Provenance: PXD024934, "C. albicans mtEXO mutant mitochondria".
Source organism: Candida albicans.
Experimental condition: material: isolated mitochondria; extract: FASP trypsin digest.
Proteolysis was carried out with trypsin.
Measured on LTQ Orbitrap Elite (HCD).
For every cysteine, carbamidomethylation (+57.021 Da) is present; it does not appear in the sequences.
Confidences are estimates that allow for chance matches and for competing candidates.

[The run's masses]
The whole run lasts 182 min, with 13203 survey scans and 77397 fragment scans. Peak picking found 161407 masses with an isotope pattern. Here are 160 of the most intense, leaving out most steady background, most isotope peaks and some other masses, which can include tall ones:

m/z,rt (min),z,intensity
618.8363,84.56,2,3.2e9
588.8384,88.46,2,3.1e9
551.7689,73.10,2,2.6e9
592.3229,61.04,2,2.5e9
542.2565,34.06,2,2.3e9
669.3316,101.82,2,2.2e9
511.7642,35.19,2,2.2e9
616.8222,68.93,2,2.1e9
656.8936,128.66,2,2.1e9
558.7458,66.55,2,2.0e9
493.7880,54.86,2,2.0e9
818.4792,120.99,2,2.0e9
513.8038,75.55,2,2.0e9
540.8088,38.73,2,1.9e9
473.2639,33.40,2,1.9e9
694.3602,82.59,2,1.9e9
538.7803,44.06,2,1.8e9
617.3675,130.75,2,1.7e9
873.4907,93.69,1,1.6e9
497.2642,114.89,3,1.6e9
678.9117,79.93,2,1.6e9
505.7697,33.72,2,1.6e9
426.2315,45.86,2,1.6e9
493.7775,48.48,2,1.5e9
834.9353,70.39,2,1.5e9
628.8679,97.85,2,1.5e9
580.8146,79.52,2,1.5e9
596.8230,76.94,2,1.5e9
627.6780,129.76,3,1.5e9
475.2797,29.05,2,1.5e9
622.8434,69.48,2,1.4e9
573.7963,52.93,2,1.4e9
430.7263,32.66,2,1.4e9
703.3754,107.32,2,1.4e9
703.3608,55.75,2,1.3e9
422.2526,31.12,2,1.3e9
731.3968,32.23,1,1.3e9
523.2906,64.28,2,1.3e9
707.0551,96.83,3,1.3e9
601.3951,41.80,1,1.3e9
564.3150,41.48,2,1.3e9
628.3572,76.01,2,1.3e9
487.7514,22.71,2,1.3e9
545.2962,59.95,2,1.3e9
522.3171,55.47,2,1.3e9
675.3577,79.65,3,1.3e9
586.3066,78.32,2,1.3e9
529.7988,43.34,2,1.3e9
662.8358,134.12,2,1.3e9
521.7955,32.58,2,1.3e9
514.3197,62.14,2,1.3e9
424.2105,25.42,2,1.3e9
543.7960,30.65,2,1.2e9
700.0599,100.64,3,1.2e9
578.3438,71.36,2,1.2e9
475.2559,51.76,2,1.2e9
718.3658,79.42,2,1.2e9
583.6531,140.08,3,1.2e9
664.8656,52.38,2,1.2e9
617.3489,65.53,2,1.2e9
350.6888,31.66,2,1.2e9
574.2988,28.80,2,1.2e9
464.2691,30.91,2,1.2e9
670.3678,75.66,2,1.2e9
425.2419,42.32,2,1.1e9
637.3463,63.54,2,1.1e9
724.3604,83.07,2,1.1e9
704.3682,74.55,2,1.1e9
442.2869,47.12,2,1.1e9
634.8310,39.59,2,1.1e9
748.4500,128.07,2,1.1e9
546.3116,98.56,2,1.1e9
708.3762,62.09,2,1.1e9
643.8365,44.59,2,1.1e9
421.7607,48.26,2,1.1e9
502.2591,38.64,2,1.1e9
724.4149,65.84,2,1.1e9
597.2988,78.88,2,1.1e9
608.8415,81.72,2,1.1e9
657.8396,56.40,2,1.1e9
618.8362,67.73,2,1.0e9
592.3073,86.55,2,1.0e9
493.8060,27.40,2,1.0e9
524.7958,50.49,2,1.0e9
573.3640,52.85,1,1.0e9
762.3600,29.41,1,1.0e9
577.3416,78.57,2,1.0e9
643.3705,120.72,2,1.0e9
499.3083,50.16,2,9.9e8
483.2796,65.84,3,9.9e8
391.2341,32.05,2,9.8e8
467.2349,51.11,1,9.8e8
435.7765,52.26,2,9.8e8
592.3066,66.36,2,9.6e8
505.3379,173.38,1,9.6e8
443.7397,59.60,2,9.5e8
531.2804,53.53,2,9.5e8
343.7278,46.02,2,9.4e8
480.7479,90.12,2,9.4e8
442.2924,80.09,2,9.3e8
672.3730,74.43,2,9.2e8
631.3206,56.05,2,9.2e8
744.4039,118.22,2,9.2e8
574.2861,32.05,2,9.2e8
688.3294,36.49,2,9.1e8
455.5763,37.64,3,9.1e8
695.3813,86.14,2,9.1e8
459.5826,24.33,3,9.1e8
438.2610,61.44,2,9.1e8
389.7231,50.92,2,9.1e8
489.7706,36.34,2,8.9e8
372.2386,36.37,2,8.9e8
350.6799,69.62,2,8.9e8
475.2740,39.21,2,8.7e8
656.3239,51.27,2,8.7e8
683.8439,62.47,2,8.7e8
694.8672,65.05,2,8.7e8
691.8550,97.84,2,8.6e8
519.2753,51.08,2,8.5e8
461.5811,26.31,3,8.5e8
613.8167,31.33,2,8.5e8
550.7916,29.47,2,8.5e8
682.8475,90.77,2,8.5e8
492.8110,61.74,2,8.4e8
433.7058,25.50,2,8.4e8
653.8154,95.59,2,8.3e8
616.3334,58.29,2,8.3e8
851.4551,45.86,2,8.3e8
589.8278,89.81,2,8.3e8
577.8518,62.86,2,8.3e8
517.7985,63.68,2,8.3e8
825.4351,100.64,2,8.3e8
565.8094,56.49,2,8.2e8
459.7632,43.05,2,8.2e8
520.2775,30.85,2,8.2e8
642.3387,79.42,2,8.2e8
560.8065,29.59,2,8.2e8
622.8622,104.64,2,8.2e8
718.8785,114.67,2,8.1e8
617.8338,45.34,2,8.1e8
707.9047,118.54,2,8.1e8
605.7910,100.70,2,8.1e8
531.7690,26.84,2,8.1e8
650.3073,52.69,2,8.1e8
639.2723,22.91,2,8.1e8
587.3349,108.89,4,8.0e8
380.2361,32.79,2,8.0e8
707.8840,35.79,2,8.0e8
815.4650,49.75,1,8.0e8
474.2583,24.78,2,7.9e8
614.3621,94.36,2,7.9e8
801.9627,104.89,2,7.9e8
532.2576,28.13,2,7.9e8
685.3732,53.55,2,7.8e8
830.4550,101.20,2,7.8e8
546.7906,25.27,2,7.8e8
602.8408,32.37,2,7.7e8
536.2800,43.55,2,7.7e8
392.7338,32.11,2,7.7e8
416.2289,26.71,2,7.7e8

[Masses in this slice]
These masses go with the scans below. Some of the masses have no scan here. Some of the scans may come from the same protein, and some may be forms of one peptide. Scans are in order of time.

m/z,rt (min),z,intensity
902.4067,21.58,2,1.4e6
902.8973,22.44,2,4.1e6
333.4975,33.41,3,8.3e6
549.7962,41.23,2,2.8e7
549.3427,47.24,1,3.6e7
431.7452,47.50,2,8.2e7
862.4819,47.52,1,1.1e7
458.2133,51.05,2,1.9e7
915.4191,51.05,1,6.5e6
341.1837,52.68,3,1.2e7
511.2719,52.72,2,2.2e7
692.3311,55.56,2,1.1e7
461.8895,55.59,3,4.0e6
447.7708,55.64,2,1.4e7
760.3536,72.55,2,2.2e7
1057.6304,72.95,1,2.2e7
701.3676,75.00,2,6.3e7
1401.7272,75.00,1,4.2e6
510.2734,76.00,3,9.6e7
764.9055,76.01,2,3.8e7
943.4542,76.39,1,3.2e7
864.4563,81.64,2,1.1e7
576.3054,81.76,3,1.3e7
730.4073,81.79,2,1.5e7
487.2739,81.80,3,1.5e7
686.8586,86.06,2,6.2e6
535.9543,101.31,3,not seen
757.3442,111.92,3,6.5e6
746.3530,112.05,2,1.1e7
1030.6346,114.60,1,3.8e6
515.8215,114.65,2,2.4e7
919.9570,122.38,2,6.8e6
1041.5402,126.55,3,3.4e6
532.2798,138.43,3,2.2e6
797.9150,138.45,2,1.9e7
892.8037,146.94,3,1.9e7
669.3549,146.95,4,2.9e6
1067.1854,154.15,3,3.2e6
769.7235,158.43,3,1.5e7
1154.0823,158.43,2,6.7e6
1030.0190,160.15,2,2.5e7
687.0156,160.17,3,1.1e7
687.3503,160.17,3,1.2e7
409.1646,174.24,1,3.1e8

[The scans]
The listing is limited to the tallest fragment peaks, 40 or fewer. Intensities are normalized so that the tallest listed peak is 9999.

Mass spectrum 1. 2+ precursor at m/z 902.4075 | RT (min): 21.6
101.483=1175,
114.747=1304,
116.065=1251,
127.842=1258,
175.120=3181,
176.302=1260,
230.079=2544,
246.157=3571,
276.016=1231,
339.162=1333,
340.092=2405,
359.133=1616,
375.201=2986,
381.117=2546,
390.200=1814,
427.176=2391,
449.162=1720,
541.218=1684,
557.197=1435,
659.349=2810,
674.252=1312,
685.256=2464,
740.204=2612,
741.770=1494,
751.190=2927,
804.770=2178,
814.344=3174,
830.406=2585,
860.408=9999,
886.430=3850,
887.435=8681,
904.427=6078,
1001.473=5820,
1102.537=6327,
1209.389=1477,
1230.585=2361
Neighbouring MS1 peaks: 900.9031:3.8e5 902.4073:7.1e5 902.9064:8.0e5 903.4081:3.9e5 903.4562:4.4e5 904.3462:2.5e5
Matched peaks:
175.120 → y1
246.157 → y2
375.201 → y3
557.197 → b6-NH3
659.349 → y7
685.256 → b7-NH3
830.406 → y9
887.435 → y10
1001.473 → y11
1102.537 → y12
1230.585 → y13
Best match: SGSNNNQTNGGNGGGIEAR
How sure: 99%

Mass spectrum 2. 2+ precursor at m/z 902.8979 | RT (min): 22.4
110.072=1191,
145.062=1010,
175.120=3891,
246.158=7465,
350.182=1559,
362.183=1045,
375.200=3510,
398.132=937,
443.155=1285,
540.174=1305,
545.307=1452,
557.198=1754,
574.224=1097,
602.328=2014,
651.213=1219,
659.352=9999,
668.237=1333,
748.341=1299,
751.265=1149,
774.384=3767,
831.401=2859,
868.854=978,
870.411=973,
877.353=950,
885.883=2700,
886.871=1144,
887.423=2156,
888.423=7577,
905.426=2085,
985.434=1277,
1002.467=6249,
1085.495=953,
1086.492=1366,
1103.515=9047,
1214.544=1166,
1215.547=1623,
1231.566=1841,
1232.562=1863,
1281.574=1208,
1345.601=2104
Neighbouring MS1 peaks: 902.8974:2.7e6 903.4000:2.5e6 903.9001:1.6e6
Compared with scan 1, this peptide measures about 0.98 Da heavier. The peaks in common include that scan's y1, y2, y3 and y7. Shifted by that mass: that scan's y9 to 831.401, y10 to 888.423, y11 to 1002.467, y12 to 1103.515, y13 to 1231.566.
Matched peaks:
145.062 → b2
175.120 → y1
246.158 → y2
375.200 → y3
443.155 → b5-NH3
545.307 → y5
557.198 → b6-NH3
574.224 → b6
602.328 → y6
659.352 → y7
774.384 → y8
831.401 → y9
870.411 → y10-H2O
888.423 → y10
985.434 → y11-NH3
1002.467 → y11
1085.495 → y12-H2O
1086.492 → y12-NH3
1103.515 → y12
1214.544 → y13-NH3
1215.547 → y13-NH3 13C
1231.566 → y13
1232.562 → y13 13C
Best match: SGSNNNQTNGGN[+0.9840]GGGIEAR
How sure: 98%

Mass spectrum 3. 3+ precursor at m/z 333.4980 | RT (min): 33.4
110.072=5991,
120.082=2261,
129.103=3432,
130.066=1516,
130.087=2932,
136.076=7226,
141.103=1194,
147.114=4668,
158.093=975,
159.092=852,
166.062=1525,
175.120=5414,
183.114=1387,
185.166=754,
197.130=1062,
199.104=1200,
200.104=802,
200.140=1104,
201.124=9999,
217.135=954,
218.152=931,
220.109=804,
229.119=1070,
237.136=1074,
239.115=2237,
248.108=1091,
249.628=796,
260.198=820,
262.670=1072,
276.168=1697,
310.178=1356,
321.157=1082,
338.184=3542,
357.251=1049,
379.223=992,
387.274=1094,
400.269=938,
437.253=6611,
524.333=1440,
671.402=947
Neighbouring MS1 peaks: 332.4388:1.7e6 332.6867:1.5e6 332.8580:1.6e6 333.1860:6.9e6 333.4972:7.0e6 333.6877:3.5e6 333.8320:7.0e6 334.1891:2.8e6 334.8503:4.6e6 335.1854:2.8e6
Matched peaks:
110.072 → Imm-H
129.103 → y1-H2O
130.087 → y1-NH3
136.076 → Imm-Y
147.114 → y1
159.092 → Imm-W
239.115 → b2
310.178 → y2
Best match: THTWYYK
How sure: 80%

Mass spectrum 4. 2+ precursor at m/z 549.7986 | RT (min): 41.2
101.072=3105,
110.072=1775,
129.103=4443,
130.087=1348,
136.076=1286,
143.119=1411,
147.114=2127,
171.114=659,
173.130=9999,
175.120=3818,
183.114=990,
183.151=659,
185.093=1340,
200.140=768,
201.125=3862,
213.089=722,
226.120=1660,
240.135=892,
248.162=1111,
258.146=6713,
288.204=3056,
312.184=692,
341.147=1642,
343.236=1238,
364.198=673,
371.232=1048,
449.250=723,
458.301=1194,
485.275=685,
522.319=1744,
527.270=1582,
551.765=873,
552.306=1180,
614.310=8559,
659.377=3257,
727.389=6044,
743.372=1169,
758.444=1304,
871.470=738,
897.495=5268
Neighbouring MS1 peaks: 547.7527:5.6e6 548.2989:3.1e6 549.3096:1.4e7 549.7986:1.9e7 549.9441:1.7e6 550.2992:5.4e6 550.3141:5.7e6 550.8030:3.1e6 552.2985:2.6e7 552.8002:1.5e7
Matched peaks:
101.072 → Imm-Q
129.103 → y1-H2O
130.087 → y1-NH3
147.114 → y1
185.093 → a2
213.089 → b2
248.162 → y2
341.147 → b3
343.236 → y3-H2O
458.301 → y4
659.377 → y7
758.444 → y8
Best match: DPQVGGSPLTK
How sure: 99%
Further peaks fit a co-eluting peptide: SLGLLSSQHR [z=2] - y1 175.120, b2 201.125, b3 258.146, b4 371.232, y4 527.270, y6 727.389, y8 897.495

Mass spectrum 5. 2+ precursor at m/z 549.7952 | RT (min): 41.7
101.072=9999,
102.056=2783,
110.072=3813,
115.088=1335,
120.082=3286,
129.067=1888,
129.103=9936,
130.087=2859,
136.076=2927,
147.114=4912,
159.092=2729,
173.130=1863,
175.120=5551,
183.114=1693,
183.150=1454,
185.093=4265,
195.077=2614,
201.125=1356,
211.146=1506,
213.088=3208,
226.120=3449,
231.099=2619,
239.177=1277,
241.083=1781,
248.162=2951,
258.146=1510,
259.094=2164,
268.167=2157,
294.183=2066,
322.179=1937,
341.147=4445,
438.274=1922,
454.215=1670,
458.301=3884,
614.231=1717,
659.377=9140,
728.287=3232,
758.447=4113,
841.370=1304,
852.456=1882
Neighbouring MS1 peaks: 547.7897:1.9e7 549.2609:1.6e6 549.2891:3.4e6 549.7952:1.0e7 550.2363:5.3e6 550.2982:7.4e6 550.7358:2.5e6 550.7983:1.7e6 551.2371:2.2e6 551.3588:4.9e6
The same precursor as scan 4. Recurring here: that scan's b2, b3, y1, y2, y4, y7 and y8.
Matched peaks:
101.072 → Imm-Q
129.103 → y1-H2O
130.087 → y1-NH3
147.114 → y1
185.093 → a2
195.077 → b2-H2O
213.088 → b2
248.162 → y2
341.147 → b3
458.301 → y4
659.377 → y7
758.447 → y8
Best match: DPQVGGSPLTK
How sure: 99%

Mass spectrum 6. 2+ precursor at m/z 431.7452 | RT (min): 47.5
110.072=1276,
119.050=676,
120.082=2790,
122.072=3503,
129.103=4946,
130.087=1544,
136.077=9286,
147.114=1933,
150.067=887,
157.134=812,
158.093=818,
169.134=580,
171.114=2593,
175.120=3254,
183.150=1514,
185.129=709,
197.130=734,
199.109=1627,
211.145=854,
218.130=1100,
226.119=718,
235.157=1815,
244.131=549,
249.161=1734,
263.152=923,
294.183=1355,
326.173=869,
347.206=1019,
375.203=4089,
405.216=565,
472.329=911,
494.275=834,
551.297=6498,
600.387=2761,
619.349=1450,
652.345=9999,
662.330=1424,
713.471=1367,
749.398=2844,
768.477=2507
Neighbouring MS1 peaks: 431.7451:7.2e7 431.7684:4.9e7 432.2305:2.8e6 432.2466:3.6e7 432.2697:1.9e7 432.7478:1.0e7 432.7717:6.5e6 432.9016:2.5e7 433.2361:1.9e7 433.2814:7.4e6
Matched peaks:
120.082 → Imm-F
158.093 → y1-NH3
171.114 → int. PT-CO
175.120 → y1
183.150 → a2
199.109 → int. PT
211.145 → b2
294.183 → b3-H2O
347.206 → y3
375.203 → y7++
494.275 → y4
551.297 → y5
652.345 → y6
749.398 → y7
Best match: LPTGFTAR
How sure: 99%

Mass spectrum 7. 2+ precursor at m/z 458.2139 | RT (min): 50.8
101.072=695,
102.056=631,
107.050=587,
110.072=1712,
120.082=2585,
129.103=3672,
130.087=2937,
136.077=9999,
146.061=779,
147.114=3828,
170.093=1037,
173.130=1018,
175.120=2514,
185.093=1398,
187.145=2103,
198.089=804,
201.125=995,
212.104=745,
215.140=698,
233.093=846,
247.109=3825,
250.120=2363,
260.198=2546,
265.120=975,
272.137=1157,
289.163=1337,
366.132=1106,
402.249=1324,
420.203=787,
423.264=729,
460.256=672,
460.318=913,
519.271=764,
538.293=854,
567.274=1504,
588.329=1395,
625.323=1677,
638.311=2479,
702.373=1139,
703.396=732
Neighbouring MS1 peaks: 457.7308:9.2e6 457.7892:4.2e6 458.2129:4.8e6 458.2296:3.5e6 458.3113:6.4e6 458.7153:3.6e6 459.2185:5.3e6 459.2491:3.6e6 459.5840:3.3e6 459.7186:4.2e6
Matched peaks:
120.082 → Imm-F
136.077 → Imm-Y
175.120 → y1
250.120 → a2
272.137 → y2-NH3
289.163 → y2
420.203 → y3
567.274 → y4
638.311 → y5
Best match: NYAFMNR
How sure: 99%

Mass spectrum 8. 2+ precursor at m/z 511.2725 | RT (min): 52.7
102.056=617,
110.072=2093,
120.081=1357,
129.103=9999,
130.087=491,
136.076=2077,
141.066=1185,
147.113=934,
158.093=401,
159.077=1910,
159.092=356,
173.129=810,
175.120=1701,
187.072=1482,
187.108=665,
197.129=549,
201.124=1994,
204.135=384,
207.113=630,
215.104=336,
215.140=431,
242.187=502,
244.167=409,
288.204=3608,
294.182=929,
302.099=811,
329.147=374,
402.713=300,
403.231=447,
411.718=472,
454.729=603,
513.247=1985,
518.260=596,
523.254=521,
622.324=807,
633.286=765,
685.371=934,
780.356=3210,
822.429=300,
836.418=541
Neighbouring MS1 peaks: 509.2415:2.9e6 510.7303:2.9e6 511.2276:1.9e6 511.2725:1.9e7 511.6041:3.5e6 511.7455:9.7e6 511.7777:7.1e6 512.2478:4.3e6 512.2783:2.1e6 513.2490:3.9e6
Matched peaks:
120.081 → Imm-F
158.093 → y1-NH3
175.120 → y1
242.187 → b2
288.204 → y2
403.231 → y3
454.729 → y7++
518.260 → y4
633.286 → y5
780.356 → y6
Best match: LKFDDDLR
How sure: 99%
Further peaks fit a co-eluting peptide: GEDVVNDFK [z=2] - y1 147.113, b2 187.072, y2 294.182, b3 302.099, y4 523.254, y5 622.324, y7 836.418

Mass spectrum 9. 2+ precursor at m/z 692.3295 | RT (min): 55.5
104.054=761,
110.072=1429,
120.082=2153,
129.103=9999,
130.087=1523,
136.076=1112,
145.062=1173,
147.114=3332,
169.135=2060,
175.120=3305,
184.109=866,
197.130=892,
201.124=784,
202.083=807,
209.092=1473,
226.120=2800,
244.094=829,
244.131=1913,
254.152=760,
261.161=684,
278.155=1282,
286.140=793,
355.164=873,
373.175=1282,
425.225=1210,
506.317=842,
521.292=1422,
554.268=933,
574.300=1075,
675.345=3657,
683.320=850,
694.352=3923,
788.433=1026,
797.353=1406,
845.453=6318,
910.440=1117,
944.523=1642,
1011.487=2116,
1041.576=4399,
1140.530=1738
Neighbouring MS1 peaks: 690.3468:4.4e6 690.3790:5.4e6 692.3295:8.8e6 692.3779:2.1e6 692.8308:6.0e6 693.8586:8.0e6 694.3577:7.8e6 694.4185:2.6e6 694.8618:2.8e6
Matched peaks:
104.054 → Imm-M
120.082 → Imm-F
129.103 → y1-H2O
130.087 → y1-NH3
147.114 → y1
226.120 → b2-H2O
244.131 → b2
278.155 → y2
355.164 → b3-H2O
373.175 → b3
425.225 → y3
554.268 → y4
797.353 → y6
910.440 → y7
1011.487 → y8
1140.530 → y9
Best match: DKETINEEFMK
How sure: 99%

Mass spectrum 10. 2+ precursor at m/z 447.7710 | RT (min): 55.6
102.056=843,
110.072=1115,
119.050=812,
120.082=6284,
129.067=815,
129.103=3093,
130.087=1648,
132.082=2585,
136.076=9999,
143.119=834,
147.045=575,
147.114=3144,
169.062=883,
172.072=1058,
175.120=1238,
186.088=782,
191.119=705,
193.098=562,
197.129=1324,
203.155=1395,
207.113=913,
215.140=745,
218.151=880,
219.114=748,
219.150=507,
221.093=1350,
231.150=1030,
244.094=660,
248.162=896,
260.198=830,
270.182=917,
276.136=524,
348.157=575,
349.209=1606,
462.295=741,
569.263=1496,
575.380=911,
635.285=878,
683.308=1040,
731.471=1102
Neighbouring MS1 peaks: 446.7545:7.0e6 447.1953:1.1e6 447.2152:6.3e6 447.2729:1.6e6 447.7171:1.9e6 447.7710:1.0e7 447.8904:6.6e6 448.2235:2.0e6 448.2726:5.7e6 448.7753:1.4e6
Matched peaks:
129.103 → y1-H2O
130.087 → y1-NH3
136.076 → Imm-Y
147.114 → y1
193.098 → a2
221.093 → b2
248.162 → y2
270.182 → int. GVL
349.209 → y3
462.295 → y4
575.380 → y5
731.471 → y7
Best match: YGVLITTK
How sure: 99%

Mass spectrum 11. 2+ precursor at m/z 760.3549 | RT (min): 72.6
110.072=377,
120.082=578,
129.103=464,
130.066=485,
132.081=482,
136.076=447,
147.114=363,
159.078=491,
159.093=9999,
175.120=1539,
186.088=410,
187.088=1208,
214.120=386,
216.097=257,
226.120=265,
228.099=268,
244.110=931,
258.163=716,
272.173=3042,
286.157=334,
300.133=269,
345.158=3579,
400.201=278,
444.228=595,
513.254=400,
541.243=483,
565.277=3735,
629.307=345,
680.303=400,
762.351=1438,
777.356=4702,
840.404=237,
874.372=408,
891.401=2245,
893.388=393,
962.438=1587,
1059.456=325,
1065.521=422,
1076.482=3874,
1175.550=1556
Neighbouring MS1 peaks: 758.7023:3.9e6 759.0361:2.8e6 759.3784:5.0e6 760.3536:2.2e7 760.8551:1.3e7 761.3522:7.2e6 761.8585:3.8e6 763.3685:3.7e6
Matched peaks:
120.082 → Imm-F
159.078 → b2
159.093 → Imm-W
175.120 → y1
186.088 → int. NA
214.120 → int. VN
244.110 → int. GW
258.163 → int. WV-CO
286.157 → int. WV
300.133 → int. NAN
345.158 → b3
400.201 → int. WVN
444.228 → b4
541.243 → b5-NH3
565.277 → y5
629.307 → b6
680.303 → y6
777.356 → y7
840.404 → b8
874.372 → y8-NH3
891.401 → y8
962.438 → y9
1059.456 → y10-NH3
1076.482 → y10
1175.550 → y11
Best match: TGWVNANPDGGFER
How sure: 99%

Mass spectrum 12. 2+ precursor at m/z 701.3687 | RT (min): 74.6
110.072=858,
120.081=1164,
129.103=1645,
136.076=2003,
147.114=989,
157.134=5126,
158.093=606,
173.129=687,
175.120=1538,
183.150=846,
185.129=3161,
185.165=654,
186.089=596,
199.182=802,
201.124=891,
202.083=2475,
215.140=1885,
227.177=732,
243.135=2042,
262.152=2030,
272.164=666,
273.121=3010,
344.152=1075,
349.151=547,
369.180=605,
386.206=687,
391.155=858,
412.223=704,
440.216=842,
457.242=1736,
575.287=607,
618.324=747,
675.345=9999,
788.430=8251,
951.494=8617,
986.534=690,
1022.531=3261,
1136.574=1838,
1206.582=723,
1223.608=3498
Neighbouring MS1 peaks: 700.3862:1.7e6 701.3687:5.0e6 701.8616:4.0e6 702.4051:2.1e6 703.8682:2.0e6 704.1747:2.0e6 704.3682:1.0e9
Matched peaks:
129.103 → y1-H2O
147.114 → y1
215.140 → a2
243.135 → b2
457.242 → y8-H2O++
Best match: LEIDNLNNSIEK
How sure: 60%

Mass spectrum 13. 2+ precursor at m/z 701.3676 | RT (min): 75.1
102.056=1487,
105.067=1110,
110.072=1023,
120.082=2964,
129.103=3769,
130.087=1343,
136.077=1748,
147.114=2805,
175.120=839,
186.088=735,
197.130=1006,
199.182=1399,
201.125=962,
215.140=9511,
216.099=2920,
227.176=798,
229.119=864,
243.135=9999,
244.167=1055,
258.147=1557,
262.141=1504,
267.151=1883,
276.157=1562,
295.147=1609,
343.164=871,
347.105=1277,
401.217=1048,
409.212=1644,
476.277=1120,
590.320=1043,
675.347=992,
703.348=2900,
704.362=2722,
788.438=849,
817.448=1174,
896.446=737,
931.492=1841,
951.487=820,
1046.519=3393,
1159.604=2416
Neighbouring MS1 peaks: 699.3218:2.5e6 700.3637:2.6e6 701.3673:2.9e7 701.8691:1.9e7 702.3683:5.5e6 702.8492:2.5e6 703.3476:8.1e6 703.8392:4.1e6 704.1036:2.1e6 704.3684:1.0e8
Matched peaks:
102.056 → Imm-E
129.103 → y1-H2O
130.087 → y1-NH3
147.114 → y1
201.125 → int. SI
215.140 → a2
229.119 → int. ID
243.135 → b2
258.147 → y2-H2O
276.157 → y2
343.164 → int. IDN
476.277 → y4
590.320 → y5
704.362 → y6
817.448 → y7
931.492 → y8
1046.519 → y9
1159.604 → y10
Best match: LEIDNLNNSIEK
How sure: 99%

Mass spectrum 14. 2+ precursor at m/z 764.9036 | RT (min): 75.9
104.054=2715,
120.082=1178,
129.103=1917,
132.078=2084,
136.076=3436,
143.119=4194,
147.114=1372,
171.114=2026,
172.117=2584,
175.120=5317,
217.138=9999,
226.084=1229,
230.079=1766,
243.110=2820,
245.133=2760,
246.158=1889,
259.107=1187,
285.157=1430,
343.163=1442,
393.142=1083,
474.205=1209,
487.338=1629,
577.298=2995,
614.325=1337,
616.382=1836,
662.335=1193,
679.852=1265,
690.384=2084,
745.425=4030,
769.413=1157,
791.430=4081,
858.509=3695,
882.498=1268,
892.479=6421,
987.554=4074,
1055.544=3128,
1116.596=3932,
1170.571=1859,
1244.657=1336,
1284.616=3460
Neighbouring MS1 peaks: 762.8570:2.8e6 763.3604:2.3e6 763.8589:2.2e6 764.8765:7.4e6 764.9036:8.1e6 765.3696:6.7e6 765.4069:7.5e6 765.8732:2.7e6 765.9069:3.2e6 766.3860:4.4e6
Matched peaks:
143.119 → a2
171.114 → b2
175.120 → y1
285.157 → b3
487.338 → y4
616.382 → y5
679.852 → y11++
745.425 → y6
858.509 → y7
987.554 → y8
1116.596 → y9
1244.657 → y10
Best match: GLNQEEIEEALKR
How sure: 99%

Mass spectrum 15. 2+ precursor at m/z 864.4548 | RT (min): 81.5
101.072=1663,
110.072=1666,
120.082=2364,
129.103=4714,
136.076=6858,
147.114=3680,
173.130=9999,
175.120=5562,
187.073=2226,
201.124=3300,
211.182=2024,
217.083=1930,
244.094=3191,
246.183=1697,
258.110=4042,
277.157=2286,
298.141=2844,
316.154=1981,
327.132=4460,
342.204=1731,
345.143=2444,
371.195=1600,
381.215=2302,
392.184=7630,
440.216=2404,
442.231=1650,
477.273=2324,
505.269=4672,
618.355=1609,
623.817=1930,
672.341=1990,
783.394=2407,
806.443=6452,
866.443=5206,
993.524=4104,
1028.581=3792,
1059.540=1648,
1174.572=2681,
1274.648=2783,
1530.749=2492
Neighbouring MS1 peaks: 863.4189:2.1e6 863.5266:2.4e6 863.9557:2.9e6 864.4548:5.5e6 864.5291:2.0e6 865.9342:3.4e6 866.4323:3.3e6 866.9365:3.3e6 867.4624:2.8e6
Matched peaks:
101.072 → Imm-Q
136.076 → Imm-Y
175.120 → y1
217.083 → b2
298.141 → b3-H2O
316.154 → b3
806.443 → y13++
993.524 → y8
Best match: DTVYVRPQSYIVMR as its M+1 isotope
How sure: 80%

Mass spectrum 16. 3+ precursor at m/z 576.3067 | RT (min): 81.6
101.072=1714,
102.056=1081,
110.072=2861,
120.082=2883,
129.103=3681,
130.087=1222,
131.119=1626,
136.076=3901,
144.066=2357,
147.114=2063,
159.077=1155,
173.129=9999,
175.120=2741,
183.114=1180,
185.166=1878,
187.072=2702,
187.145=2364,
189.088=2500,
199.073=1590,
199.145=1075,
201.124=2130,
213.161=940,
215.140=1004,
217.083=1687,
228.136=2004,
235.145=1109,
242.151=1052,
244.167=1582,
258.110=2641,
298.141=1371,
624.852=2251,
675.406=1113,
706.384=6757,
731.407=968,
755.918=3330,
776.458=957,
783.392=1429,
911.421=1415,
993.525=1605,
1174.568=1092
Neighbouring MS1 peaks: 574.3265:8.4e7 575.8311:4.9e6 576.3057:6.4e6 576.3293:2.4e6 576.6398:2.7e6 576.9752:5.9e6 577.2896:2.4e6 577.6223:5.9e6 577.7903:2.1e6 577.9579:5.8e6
Matched peaks:
101.072 → Imm-Q
136.076 → Imm-Y
175.120 → y1
189.088 → a2
199.073 → b2-H2O
217.083 → b2
298.141 → b3-H2O
624.852 → y10++
706.384 → y11++
755.918 → y12++
993.525 → y8
Best match: DTVYVRPQSYIVMR
How sure: 90%

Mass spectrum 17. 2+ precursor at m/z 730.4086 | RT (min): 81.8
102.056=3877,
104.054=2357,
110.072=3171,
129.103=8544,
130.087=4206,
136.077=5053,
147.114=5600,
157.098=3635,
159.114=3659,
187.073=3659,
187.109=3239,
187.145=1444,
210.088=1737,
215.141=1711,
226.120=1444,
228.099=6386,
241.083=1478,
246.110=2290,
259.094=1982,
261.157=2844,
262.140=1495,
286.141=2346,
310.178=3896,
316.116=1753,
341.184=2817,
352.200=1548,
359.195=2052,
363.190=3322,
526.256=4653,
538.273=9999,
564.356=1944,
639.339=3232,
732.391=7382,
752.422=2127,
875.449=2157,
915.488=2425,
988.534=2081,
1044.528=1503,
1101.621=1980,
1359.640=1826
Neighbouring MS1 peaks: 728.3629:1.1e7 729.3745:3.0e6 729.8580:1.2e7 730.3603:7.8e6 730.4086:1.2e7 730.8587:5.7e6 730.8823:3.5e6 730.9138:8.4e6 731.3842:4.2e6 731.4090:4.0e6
Matched peaks:
104.054 → Imm-M
110.072 → Imm-H
129.103 → y1-H2O
130.087 → y1-NH3
136.077 → Imm-Y
147.114 → y1
187.145 → int. TI-CO
215.141 → int. TI
228.099 → b3-H2O
246.110 → b3
310.178 → y2
341.184 → b4-H2O
352.200 → int. LTH
359.195 → b4
538.273 → y4
875.449 → y7
988.534 → y8
1101.621 → y9
Best match: GSTILLTHVPMYK
How sure: 99%
Further peaks fit a co-eluting peptide: VGEEEYLLYTDK [z=2] - b2 157.098, y2 262.140, b3 286.141, y3 363.190, y4 526.256, y5 639.339, y6 752.422, y7 915.488, y8 1044.528, y11 1359.640

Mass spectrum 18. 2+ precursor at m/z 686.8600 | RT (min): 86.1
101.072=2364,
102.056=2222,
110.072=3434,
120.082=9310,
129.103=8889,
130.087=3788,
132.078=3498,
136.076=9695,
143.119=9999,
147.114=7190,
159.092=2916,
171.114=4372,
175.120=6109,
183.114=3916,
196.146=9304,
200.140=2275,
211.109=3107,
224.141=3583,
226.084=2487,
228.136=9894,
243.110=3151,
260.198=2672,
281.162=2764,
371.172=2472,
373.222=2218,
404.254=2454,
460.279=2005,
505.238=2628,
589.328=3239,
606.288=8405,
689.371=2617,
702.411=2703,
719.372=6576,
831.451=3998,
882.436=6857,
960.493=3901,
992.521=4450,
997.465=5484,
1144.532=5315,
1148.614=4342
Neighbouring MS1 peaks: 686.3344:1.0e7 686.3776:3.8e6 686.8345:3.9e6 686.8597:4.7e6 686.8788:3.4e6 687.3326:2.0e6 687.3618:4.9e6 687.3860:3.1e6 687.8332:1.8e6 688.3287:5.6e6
Against scan 14, the neutral mass is about 156.09 Da lighter. The peaks in common include scan 14's b2. Shifted by that mass: scan 14's y6 to 589.328 (y5 here), y7 to 702.411 (y6 here), y8 to 831.451 (y7 here), y9 to 960.493 (y8 here).
Matched peaks:
101.072 → Imm-Q
102.056 → Imm-E
129.103 → y1-H2O
130.087 → y1-NH3
143.119 → a2
147.114 → y1
171.114 → b2
260.198 → y2
460.279 → y4
589.328 → y5
702.411 → y6
831.451 → y7
960.493 → y8
Best match: GLNQEEIEEALK
How sure: 90%
Further peaks fit a co-eluting peptide: LNFDYITSNER [z=2] - y1 175.120, b2 228.136, y4 505.238, y5 606.288, y6 719.372, y7 882.436, y8 997.465, y9 1144.532

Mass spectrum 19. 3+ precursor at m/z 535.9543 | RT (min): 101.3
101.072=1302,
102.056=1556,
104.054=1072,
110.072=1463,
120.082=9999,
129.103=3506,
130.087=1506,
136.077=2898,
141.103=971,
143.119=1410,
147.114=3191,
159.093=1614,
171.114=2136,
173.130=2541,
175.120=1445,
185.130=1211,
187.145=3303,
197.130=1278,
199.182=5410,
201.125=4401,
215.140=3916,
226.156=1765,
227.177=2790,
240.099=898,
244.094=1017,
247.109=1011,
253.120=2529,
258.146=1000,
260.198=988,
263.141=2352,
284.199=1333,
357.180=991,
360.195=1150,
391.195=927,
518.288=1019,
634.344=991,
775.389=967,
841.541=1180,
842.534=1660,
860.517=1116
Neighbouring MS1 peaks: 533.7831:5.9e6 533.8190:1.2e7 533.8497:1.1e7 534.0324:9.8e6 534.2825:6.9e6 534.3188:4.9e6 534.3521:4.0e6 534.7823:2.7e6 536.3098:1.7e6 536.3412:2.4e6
Matched peaks:
101.072 → Imm-Q
102.056 → Imm-E
120.082 → Imm-F
129.103 → y1-H2O
130.087 → y1-NH3
147.114 → y1
199.182 → a2
227.177 → b2
260.198 → y2
357.180 → int. LDQ
518.288 → y4
775.389 → y6
Best match: ILDQLTFEQEEIK
How sure: 90%

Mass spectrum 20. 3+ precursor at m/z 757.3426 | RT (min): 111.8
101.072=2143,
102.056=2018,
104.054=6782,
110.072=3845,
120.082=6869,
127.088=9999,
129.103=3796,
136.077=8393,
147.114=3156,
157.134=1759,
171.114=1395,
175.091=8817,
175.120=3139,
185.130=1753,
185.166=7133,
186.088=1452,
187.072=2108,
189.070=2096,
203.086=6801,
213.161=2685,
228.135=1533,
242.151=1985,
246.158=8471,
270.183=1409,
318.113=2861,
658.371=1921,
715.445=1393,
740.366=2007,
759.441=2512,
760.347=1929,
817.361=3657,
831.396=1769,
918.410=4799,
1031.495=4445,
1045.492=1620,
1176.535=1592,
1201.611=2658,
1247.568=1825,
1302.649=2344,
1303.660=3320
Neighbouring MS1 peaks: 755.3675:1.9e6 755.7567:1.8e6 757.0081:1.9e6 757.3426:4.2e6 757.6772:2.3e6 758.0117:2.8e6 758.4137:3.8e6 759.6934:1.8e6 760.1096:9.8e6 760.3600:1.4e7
Matched peaks:
101.072 → Imm-Q
102.056 → Imm-E
104.054 → Imm-M
110.072 → Imm-H
120.082 → Imm-F
171.114 → int. GI
175.091 → a2
175.120 → y1
186.088 → int. GQ
187.072 → int. GE
189.070 → int. MG
203.086 → b2
246.158 → y2
318.113 → int. MGE
760.347 → y6
817.361 → y7
918.410 → y8
1031.495 → y9
1201.611 → y11
1302.649 → y12
1303.660 → y12 13C
Best match: AMMGEFDGQTGILTGHFDDAR as its M+1 isotope
How sure: 90%

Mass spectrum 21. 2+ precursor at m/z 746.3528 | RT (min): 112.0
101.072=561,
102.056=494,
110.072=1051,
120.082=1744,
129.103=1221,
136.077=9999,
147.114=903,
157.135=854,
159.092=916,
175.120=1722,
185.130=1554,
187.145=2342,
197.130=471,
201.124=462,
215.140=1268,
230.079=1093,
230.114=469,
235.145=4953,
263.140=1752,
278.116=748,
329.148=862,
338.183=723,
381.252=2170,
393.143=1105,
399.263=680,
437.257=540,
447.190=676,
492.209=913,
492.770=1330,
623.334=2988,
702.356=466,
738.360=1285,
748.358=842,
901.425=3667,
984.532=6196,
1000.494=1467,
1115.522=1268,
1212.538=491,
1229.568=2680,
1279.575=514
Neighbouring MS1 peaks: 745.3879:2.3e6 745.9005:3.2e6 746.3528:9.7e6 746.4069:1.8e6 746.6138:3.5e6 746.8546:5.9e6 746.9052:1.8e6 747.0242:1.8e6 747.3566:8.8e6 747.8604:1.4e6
Matched peaks:
136.077 → Imm-Y
159.092 → Imm-W
175.120 → y1
230.079 → int. ND
235.145 → a2
263.140 → b2
278.116 → int. YN
329.148 → int. NDV
338.183 → y2
393.143 → int. YND
437.257 → y3
492.209 → b4
623.334 → y4
738.360 → y5
901.425 → y6
1000.494 → y7
1115.522 → y8
1212.538 → y9-NH3
1229.568 → y9
Best match: VYNDVYDWVYR
How sure: 99%

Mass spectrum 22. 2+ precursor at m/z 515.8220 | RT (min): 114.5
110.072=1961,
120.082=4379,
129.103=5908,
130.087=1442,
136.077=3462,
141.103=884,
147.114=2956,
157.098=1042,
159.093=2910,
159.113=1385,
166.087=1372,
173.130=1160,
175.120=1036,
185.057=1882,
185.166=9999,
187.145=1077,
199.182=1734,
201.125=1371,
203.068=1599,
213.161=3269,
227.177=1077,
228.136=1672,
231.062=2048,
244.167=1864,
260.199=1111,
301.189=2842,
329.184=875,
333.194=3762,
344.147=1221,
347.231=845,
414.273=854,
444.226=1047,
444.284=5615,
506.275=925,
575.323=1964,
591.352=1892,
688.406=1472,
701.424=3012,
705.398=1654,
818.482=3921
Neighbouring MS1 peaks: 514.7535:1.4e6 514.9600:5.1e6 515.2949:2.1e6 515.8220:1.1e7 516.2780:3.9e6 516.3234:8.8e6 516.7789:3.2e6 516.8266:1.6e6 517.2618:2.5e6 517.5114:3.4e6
Matched peaks:
120.082 → Imm-F
129.103 → y1-H2O
130.087 → y1-NH3
147.114 → y1
173.130 → int. SL-CO
185.166 → a2
201.125 → int. SL
213.161 → b2
228.136 → int. LN
260.199 → y2
347.231 → y3
444.284 → y4
591.352 → y5
705.398 → y6
818.482 → y7
Best match: LVLNFPSLK
How sure: 99%

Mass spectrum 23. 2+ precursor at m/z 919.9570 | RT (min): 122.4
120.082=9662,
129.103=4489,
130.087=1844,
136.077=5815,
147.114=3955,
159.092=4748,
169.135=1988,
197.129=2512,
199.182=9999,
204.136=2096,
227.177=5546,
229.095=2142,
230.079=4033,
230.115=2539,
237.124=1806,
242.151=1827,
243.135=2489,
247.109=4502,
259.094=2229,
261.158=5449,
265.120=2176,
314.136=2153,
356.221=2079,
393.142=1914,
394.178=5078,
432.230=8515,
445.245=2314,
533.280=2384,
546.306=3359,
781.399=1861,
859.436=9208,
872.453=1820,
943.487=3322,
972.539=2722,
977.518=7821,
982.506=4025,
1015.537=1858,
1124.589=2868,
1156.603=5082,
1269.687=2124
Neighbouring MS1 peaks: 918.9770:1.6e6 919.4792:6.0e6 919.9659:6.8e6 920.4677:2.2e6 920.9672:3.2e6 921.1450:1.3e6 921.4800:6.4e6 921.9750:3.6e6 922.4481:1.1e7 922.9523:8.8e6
Matched peaks:
120.082 → Imm-F
129.103 → y1-H2O
130.087 → y1-NH3
136.077 → Imm-Y
147.114 → y1
159.092 → Imm-W
237.124 → a2
247.109 → b2-H2O
261.158 → y2
265.120 → b2
314.136 → int. PTD
394.178 → b3-H2O
546.306 → y4
859.436 → y7
Best match: YTFLNNNLPTDWVNK
How sure: 90%
Further peaks fit a co-eluting peptide: LIEETQFPVFTTPMGK [z=2] - y2 204.136, b2 227.177, b3 356.221, y4 432.230, y5 533.280, y7 781.399, y9 977.518, y10 1124.589

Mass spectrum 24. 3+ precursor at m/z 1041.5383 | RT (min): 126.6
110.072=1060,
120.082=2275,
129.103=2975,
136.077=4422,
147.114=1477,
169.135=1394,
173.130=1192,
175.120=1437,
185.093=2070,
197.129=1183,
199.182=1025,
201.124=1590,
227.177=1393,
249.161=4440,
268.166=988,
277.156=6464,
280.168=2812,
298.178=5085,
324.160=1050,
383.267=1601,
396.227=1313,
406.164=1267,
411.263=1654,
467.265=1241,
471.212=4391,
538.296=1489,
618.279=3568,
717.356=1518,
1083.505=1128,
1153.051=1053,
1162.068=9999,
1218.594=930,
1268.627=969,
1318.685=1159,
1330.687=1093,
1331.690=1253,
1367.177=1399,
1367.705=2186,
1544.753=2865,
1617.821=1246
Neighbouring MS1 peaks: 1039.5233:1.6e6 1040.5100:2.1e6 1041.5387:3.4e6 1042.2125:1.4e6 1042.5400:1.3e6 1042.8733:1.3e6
Matched peaks:
120.082 → Imm-F
129.103 → y1-H2O
136.077 → Imm-Y
147.114 → y1
249.161 → a2
277.156 → b2
280.168 → int. IPS-H2O
298.178 → int. IPS
406.164 → int. EEF
411.263 → int. LIPS
1153.051 → y20-H2O++
1162.068 → y20++
1268.627 → y10
Best match: YLIPSIIPPSQSSIDKDKETINEEFMK
How sure: 90%

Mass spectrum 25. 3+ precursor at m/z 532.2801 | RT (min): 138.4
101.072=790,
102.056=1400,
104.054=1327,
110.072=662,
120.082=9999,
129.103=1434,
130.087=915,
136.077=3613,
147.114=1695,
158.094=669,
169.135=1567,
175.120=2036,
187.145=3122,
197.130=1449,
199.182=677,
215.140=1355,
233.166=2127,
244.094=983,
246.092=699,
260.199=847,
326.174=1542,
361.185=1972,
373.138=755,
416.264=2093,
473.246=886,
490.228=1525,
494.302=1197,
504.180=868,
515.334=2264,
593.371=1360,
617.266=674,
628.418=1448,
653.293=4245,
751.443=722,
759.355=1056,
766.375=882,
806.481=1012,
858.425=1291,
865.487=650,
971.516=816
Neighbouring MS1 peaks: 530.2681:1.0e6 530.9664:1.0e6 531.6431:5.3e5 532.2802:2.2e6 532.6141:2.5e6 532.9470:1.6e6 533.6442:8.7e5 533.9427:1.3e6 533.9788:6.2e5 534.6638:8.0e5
Matched peaks:
102.056 → Imm-E
104.054 → Imm-M
120.082 → Imm-F
129.103 → y1-H2O
130.087 → y1-NH3
147.114 → y1
246.092 → b2
260.199 → y2
373.138 → int. NEE
494.302 → y4
504.180 → b4
593.371 → y5
617.266 → b5
751.443 → y7
865.487 → y8
Best match: MNEELINSAVSFLK
How sure: 99%

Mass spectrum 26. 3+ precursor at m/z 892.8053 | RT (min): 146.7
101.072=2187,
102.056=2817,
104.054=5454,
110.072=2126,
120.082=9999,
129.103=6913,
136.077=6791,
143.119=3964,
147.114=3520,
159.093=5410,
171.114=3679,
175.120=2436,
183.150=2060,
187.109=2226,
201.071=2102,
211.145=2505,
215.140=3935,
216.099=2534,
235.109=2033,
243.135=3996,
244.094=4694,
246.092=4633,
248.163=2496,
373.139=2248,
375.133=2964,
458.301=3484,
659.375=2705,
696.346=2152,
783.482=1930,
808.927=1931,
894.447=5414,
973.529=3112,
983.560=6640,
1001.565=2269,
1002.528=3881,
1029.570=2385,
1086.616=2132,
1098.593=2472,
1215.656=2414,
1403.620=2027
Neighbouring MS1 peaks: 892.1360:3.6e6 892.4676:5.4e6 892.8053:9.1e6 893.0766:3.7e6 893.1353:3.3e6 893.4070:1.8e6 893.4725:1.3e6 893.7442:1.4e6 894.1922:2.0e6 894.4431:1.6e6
Matched peaks:
101.072 → Imm-Q
102.056 → Imm-E
104.054 → Imm-M
120.082 → Imm-F
129.103 → y1-H2O
147.114 → y1
246.092 → b2
248.163 → y2
373.139 → int. NEE
375.133 → b3
458.301 → y4
659.375 → y7
983.560 → y10
1029.570 → y20++
1098.593 → y11
Best match: MNEELINSAVSFLKDPQVGGSPLTK as its M+2 isotope
How sure: 85%

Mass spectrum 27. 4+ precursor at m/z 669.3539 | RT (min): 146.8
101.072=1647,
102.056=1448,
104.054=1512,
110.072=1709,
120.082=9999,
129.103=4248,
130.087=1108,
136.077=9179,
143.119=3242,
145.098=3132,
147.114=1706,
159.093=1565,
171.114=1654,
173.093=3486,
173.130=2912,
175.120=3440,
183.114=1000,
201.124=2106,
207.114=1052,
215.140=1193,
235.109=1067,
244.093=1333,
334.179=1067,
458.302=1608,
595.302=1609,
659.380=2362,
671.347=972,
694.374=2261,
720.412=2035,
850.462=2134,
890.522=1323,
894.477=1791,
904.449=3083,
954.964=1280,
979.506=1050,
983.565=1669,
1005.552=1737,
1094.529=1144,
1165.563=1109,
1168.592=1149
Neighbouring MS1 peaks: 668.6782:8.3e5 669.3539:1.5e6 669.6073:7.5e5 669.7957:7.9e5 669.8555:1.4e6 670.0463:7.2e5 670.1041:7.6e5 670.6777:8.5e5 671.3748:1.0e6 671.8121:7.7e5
Relative to scan 4, this peptide measures about 1575.80 Da heavier. Shared peaks include that scan's y1, y4 and y7.
Matched peaks:
101.072 → Imm-Q
102.056 → Imm-E
104.054 → Imm-M
120.082 → Imm-F
129.103 → y1-H2O
130.087 → y1-NH3
147.114 → y1
334.179 → int. VSF
458.302 → y4
659.380 → y7
983.565 → y10
Best match: MNEELINSAVSFLKDPQVGGSPLTK
How sure: 60%

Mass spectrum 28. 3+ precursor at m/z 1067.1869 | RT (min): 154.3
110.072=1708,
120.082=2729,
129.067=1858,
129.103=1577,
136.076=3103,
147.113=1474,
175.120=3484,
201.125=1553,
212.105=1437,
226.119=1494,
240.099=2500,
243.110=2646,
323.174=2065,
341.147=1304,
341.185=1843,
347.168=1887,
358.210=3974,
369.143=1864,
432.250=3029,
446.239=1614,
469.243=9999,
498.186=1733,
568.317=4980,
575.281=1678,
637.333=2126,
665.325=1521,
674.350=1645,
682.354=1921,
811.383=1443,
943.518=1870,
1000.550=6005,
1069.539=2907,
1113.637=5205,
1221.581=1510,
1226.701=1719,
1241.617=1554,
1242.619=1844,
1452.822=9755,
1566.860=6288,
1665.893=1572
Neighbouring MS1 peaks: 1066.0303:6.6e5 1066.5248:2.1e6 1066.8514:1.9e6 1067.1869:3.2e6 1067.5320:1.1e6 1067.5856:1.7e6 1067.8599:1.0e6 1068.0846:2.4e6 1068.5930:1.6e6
Matched peaks:
110.072 → Imm-H
120.082 → Imm-F
129.103 → y1-H2O
147.113 → y1
240.099 → b2-H2O
369.143 → b3-H2O
432.250 → y4
498.186 → b4-H2O
1241.617 → y11
1242.619 → y22++
Best match: EQEEVVSNDIHMLLFGDPQINGNWPSTK as its M+2 isotope
How sure: 55%

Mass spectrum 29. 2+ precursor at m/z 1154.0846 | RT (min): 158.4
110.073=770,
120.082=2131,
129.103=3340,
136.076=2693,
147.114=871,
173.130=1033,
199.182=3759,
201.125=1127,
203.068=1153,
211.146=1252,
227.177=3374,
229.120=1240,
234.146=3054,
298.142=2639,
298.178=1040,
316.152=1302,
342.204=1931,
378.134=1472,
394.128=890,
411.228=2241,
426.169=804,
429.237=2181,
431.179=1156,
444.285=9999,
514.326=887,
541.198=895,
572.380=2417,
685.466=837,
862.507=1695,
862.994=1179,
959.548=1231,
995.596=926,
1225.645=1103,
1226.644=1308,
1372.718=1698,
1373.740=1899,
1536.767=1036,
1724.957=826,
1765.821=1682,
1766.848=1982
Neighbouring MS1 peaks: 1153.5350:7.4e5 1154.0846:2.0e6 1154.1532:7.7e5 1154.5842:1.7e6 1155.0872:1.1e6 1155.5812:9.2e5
Matched peaks:
120.082 → Imm-F
129.103 → y1-H2O
136.076 → Imm-Y
147.114 → y1
173.130 → int. SI-CO
199.182 → a2
201.125 → int. SI
203.068 → int. DS
211.146 → int. PL
227.177 → b2
229.120 → int. LD
234.146 → y2
298.142 → int. LDS-H2O
298.178 → int. PLS
316.152 → int. LDS
342.204 → b3
378.134 → int. FDD
394.128 → int. DDY
411.228 → b4-H2O
426.169 → int. DYF
429.237 → b4
431.179 → int. DSID
444.285 → y4
541.198 → int. DDYF
572.380 → y5
685.466 → y6
995.596 → y8
1225.645 → y10
1226.644 → y10 13C
1372.718 → y11
Best match: LLDSIDDYFDDFYLKPLSK
How sure: 99%

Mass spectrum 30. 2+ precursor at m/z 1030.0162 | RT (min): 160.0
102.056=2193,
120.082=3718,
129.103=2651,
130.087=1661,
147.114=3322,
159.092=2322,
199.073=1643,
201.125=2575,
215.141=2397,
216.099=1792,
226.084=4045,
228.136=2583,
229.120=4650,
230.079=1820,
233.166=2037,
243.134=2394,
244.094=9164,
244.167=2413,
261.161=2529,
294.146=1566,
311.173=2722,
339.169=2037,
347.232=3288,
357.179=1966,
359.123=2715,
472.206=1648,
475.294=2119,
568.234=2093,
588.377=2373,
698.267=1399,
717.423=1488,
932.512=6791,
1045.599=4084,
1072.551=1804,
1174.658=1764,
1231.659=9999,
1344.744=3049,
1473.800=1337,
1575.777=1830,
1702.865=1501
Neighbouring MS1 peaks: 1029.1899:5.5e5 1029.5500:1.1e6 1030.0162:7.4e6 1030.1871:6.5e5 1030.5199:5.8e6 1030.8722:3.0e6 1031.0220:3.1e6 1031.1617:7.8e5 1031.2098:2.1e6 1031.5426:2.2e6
Matched peaks:
102.056 → a1
129.103 → y1-H2O
130.087 → y1-NH3
147.114 → y1
201.125 → int. IS
215.141 → int. EL-CO
216.099 → a2
226.084 → b2-H2O
228.136 → int. NI
230.079 → int. ND
243.134 → int. EL
244.094 → b2
339.169 → b3-H2O
347.232 → y3
357.179 → b3
359.123 → int. NDE
472.206 → int. INDE
475.294 → y4
568.234 → b5-H2O
588.377 → y5
698.267 → b6-NH3
717.423 → y6
932.512 → y8
1045.599 → y9
1231.659 → y11
1344.744 → y12
1473.800 → y13
1702.865 → y15
Best match: ENINDELGEISQELQSLK
How sure: 99%

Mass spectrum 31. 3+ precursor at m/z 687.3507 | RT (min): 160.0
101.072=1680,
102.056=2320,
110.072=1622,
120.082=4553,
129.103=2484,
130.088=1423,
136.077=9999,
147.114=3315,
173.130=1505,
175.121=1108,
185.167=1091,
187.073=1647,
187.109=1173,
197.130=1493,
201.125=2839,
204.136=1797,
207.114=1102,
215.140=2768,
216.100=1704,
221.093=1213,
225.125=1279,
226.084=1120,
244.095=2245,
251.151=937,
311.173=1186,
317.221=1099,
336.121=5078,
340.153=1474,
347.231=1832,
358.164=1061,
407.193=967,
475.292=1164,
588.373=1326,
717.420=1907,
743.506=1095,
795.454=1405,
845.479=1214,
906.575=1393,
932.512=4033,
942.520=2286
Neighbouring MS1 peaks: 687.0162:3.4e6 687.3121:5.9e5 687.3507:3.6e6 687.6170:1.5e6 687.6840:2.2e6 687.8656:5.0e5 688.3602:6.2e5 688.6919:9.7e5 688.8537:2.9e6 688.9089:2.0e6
Matched peaks:
101.072 → Imm-Q
102.056 → a1
129.103 → y1-H2O
130.088 → y1-NH3
147.114 → y1
216.100 → a2
226.084 → b2-H2O
244.095 → b2
340.153 → b3-NH3
347.231 → y3
358.164 → int. DEL
475.292 → y4
588.373 → y5
717.420 → y6
845.479 → y7
932.512 → y8
Best match: ENINDELGEISQELQSLK as its M+1 isotope
How sure: 90%

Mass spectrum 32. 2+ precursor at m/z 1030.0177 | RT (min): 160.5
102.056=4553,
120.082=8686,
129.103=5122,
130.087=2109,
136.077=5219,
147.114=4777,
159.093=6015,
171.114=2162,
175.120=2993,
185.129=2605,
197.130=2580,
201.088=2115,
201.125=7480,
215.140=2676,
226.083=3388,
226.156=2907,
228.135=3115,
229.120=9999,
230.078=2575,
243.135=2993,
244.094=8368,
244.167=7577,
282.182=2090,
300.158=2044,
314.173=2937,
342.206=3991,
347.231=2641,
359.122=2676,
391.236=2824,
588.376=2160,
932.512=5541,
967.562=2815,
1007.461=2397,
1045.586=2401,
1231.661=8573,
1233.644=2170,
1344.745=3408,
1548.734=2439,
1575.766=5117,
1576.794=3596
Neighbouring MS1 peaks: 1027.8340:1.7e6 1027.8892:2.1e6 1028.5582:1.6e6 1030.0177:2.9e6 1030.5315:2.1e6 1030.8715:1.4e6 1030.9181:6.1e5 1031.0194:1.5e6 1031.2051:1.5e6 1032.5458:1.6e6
Same precursor as scan 30. Recurring here: that scan's b2, y1, y3, y5, y8, y9, y11 and y12.
Matched peaks:
102.056 → a1
129.103 → y1-H2O
130.087 → y1-NH3
147.114 → y1
226.083 → b2-H2O
244.094 → b2
300.158 → int. ELG
347.231 → y3
359.122 → int. NDE
588.376 → y5
932.512 → y8
1045.586 → y9
1231.661 → y11
1344.745 → y12
Best match: ENINDELGEISQELQSLK
How sure: 90%

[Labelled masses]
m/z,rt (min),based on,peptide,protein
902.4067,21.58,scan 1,SGSNNNQTNGGNGGGIEAR,PEX14
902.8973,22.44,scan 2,SGSNNNQTNGGN[+0.9840]GGGIEAR,PEX14
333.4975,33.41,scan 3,THTWYYK (uncertain),"FET31, if the peptide is right"
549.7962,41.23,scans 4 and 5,DPQVGGSPLTK,PEX14
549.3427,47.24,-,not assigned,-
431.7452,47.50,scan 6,LPTGFTAR,FET31
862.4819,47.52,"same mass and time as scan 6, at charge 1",LPTGFTAR,FET31
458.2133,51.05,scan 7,NYAFMNR,FET31
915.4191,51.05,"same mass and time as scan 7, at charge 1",NYAFMNR,FET31
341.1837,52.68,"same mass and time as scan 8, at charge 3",LKFDDDLR,PEX14
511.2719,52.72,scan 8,LKFDDDLR,PEX14
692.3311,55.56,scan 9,DKETINEEFMK,PEX14
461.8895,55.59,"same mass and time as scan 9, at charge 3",DKETINEEFMK,PEX14
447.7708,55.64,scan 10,YGVLITTK,FET31
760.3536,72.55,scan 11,TGWVNANPDGGFER,FET31
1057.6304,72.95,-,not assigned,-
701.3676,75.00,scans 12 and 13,LEIDNLNNSIEK,PEX14
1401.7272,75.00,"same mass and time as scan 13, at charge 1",LEIDNLNNSIEK,PEX14
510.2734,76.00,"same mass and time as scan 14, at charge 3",GLNQEEIEEALKR,PEX14
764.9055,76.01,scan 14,GLNQEEIEEALKR,PEX14
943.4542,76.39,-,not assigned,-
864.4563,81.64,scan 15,DTVYVRPQSYIVMR as its M+1 isotope (uncertain),"FET31, if the peptide is right"
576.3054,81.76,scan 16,DTVYVRPQSYIVMR,FET31
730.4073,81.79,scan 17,GSTILLTHVPMYK,Calcineurin-like phosphoesterase domain-containing protein (Q5A7P8)
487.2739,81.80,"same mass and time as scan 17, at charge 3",GSTILLTHVPMYK,Calcineurin-like phosphoesterase domain-containing protein (Q5A7P8)
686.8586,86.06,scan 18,GLNQEEIEEALK,PEX14
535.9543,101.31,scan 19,ILDQLTFEQEEIK,PEX14
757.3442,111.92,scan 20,AMMGEFDGQTGILTGHFDDAR as its M+1 isotope,Calcineurin-like phosphoesterase domain-containing protein (Q5A7P8)
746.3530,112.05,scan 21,VYNDVYDWVYR,Calcineurin-like phosphoesterase domain-containing protein (Q5A7P8)
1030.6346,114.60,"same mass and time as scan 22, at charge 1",LVLNFPSLK,Calcineurin-like phosphoesterase domain-containing protein (Q5A7P8)
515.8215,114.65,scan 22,LVLNFPSLK,Calcineurin-like phosphoesterase domain-containing protein (Q5A7P8)
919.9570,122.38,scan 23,YTFLNNNLPTDWVNK,Calcineurin-like phosphoesterase domain-containing protein (Q5A7P8)
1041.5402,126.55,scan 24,YLIPSIIPPSQSSIDKDKETINEEFMK,PEX14
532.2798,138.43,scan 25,MNEELINSAVSFLK,PEX14
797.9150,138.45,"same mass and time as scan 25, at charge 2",MNEELINSAVSFLK,PEX14
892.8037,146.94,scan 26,MNEELINSAVSFLKDPQVGGSPLTK as its M+2 isotope,PEX14
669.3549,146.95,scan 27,MNEELINSAVSFLKDPQVGGSPLTK (uncertain),"PEX14, if the peptide is right"
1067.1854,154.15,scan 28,EQEEVVSNDIHMLLFGDPQINGNWPSTK as its M+2 isotope (uncertain),"Calcineurin-like phosphoesterase domain-containing protein (Q5A7P8), if the peptide is right"
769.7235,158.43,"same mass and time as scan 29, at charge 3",LLDSIDDYFDDFYLKPLSK,FET31
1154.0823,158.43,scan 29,LLDSIDDYFDDFYLKPLSK,FET31
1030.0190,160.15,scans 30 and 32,ENINDELGEISQELQSLK,PEX14
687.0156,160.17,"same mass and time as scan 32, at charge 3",ENINDELGEISQELQSLK,PEX14
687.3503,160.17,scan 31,ENINDELGEISQELQSLK as its M+1 isotope,PEX14
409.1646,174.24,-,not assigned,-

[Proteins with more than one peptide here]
- Scans 1, 2, 4, 5, 8, 9, 13, 14, 18, 19, 24, 25, 26, 30, 31 and 32: 12 peptides of Peroxisomal membrane protein PEX14 (PEX14, A0A1D8PSW1). These scans cover residues 1-25, 34-46, 130-156, 160-172, 201-208, 212-223, 230-247 and 254-272 of its 452 residues. Scans 12 and 27 may belong here too.
- Scans 6, 7, 10, 11, 16 and 29: 6 peptides of Fet31p (FET31, A0A1D8PPE2). These scans cover residues 29-42, 256-263, 269-275, 309-327, 455-468 and 549-556 of its 619 residues. Scans 3 and 15 may belong here too.
- Scans 17, 20, 21, 22 and 23: 5 peptides of Calcineurin-like phosphoesterase domain-containing protein (CAALFM_C300470WA, Q5A7P8). These scans cover residues 50-73, 202-212, 308-320 and 416-436 of its 477 residues. Scan 28 may belong here too.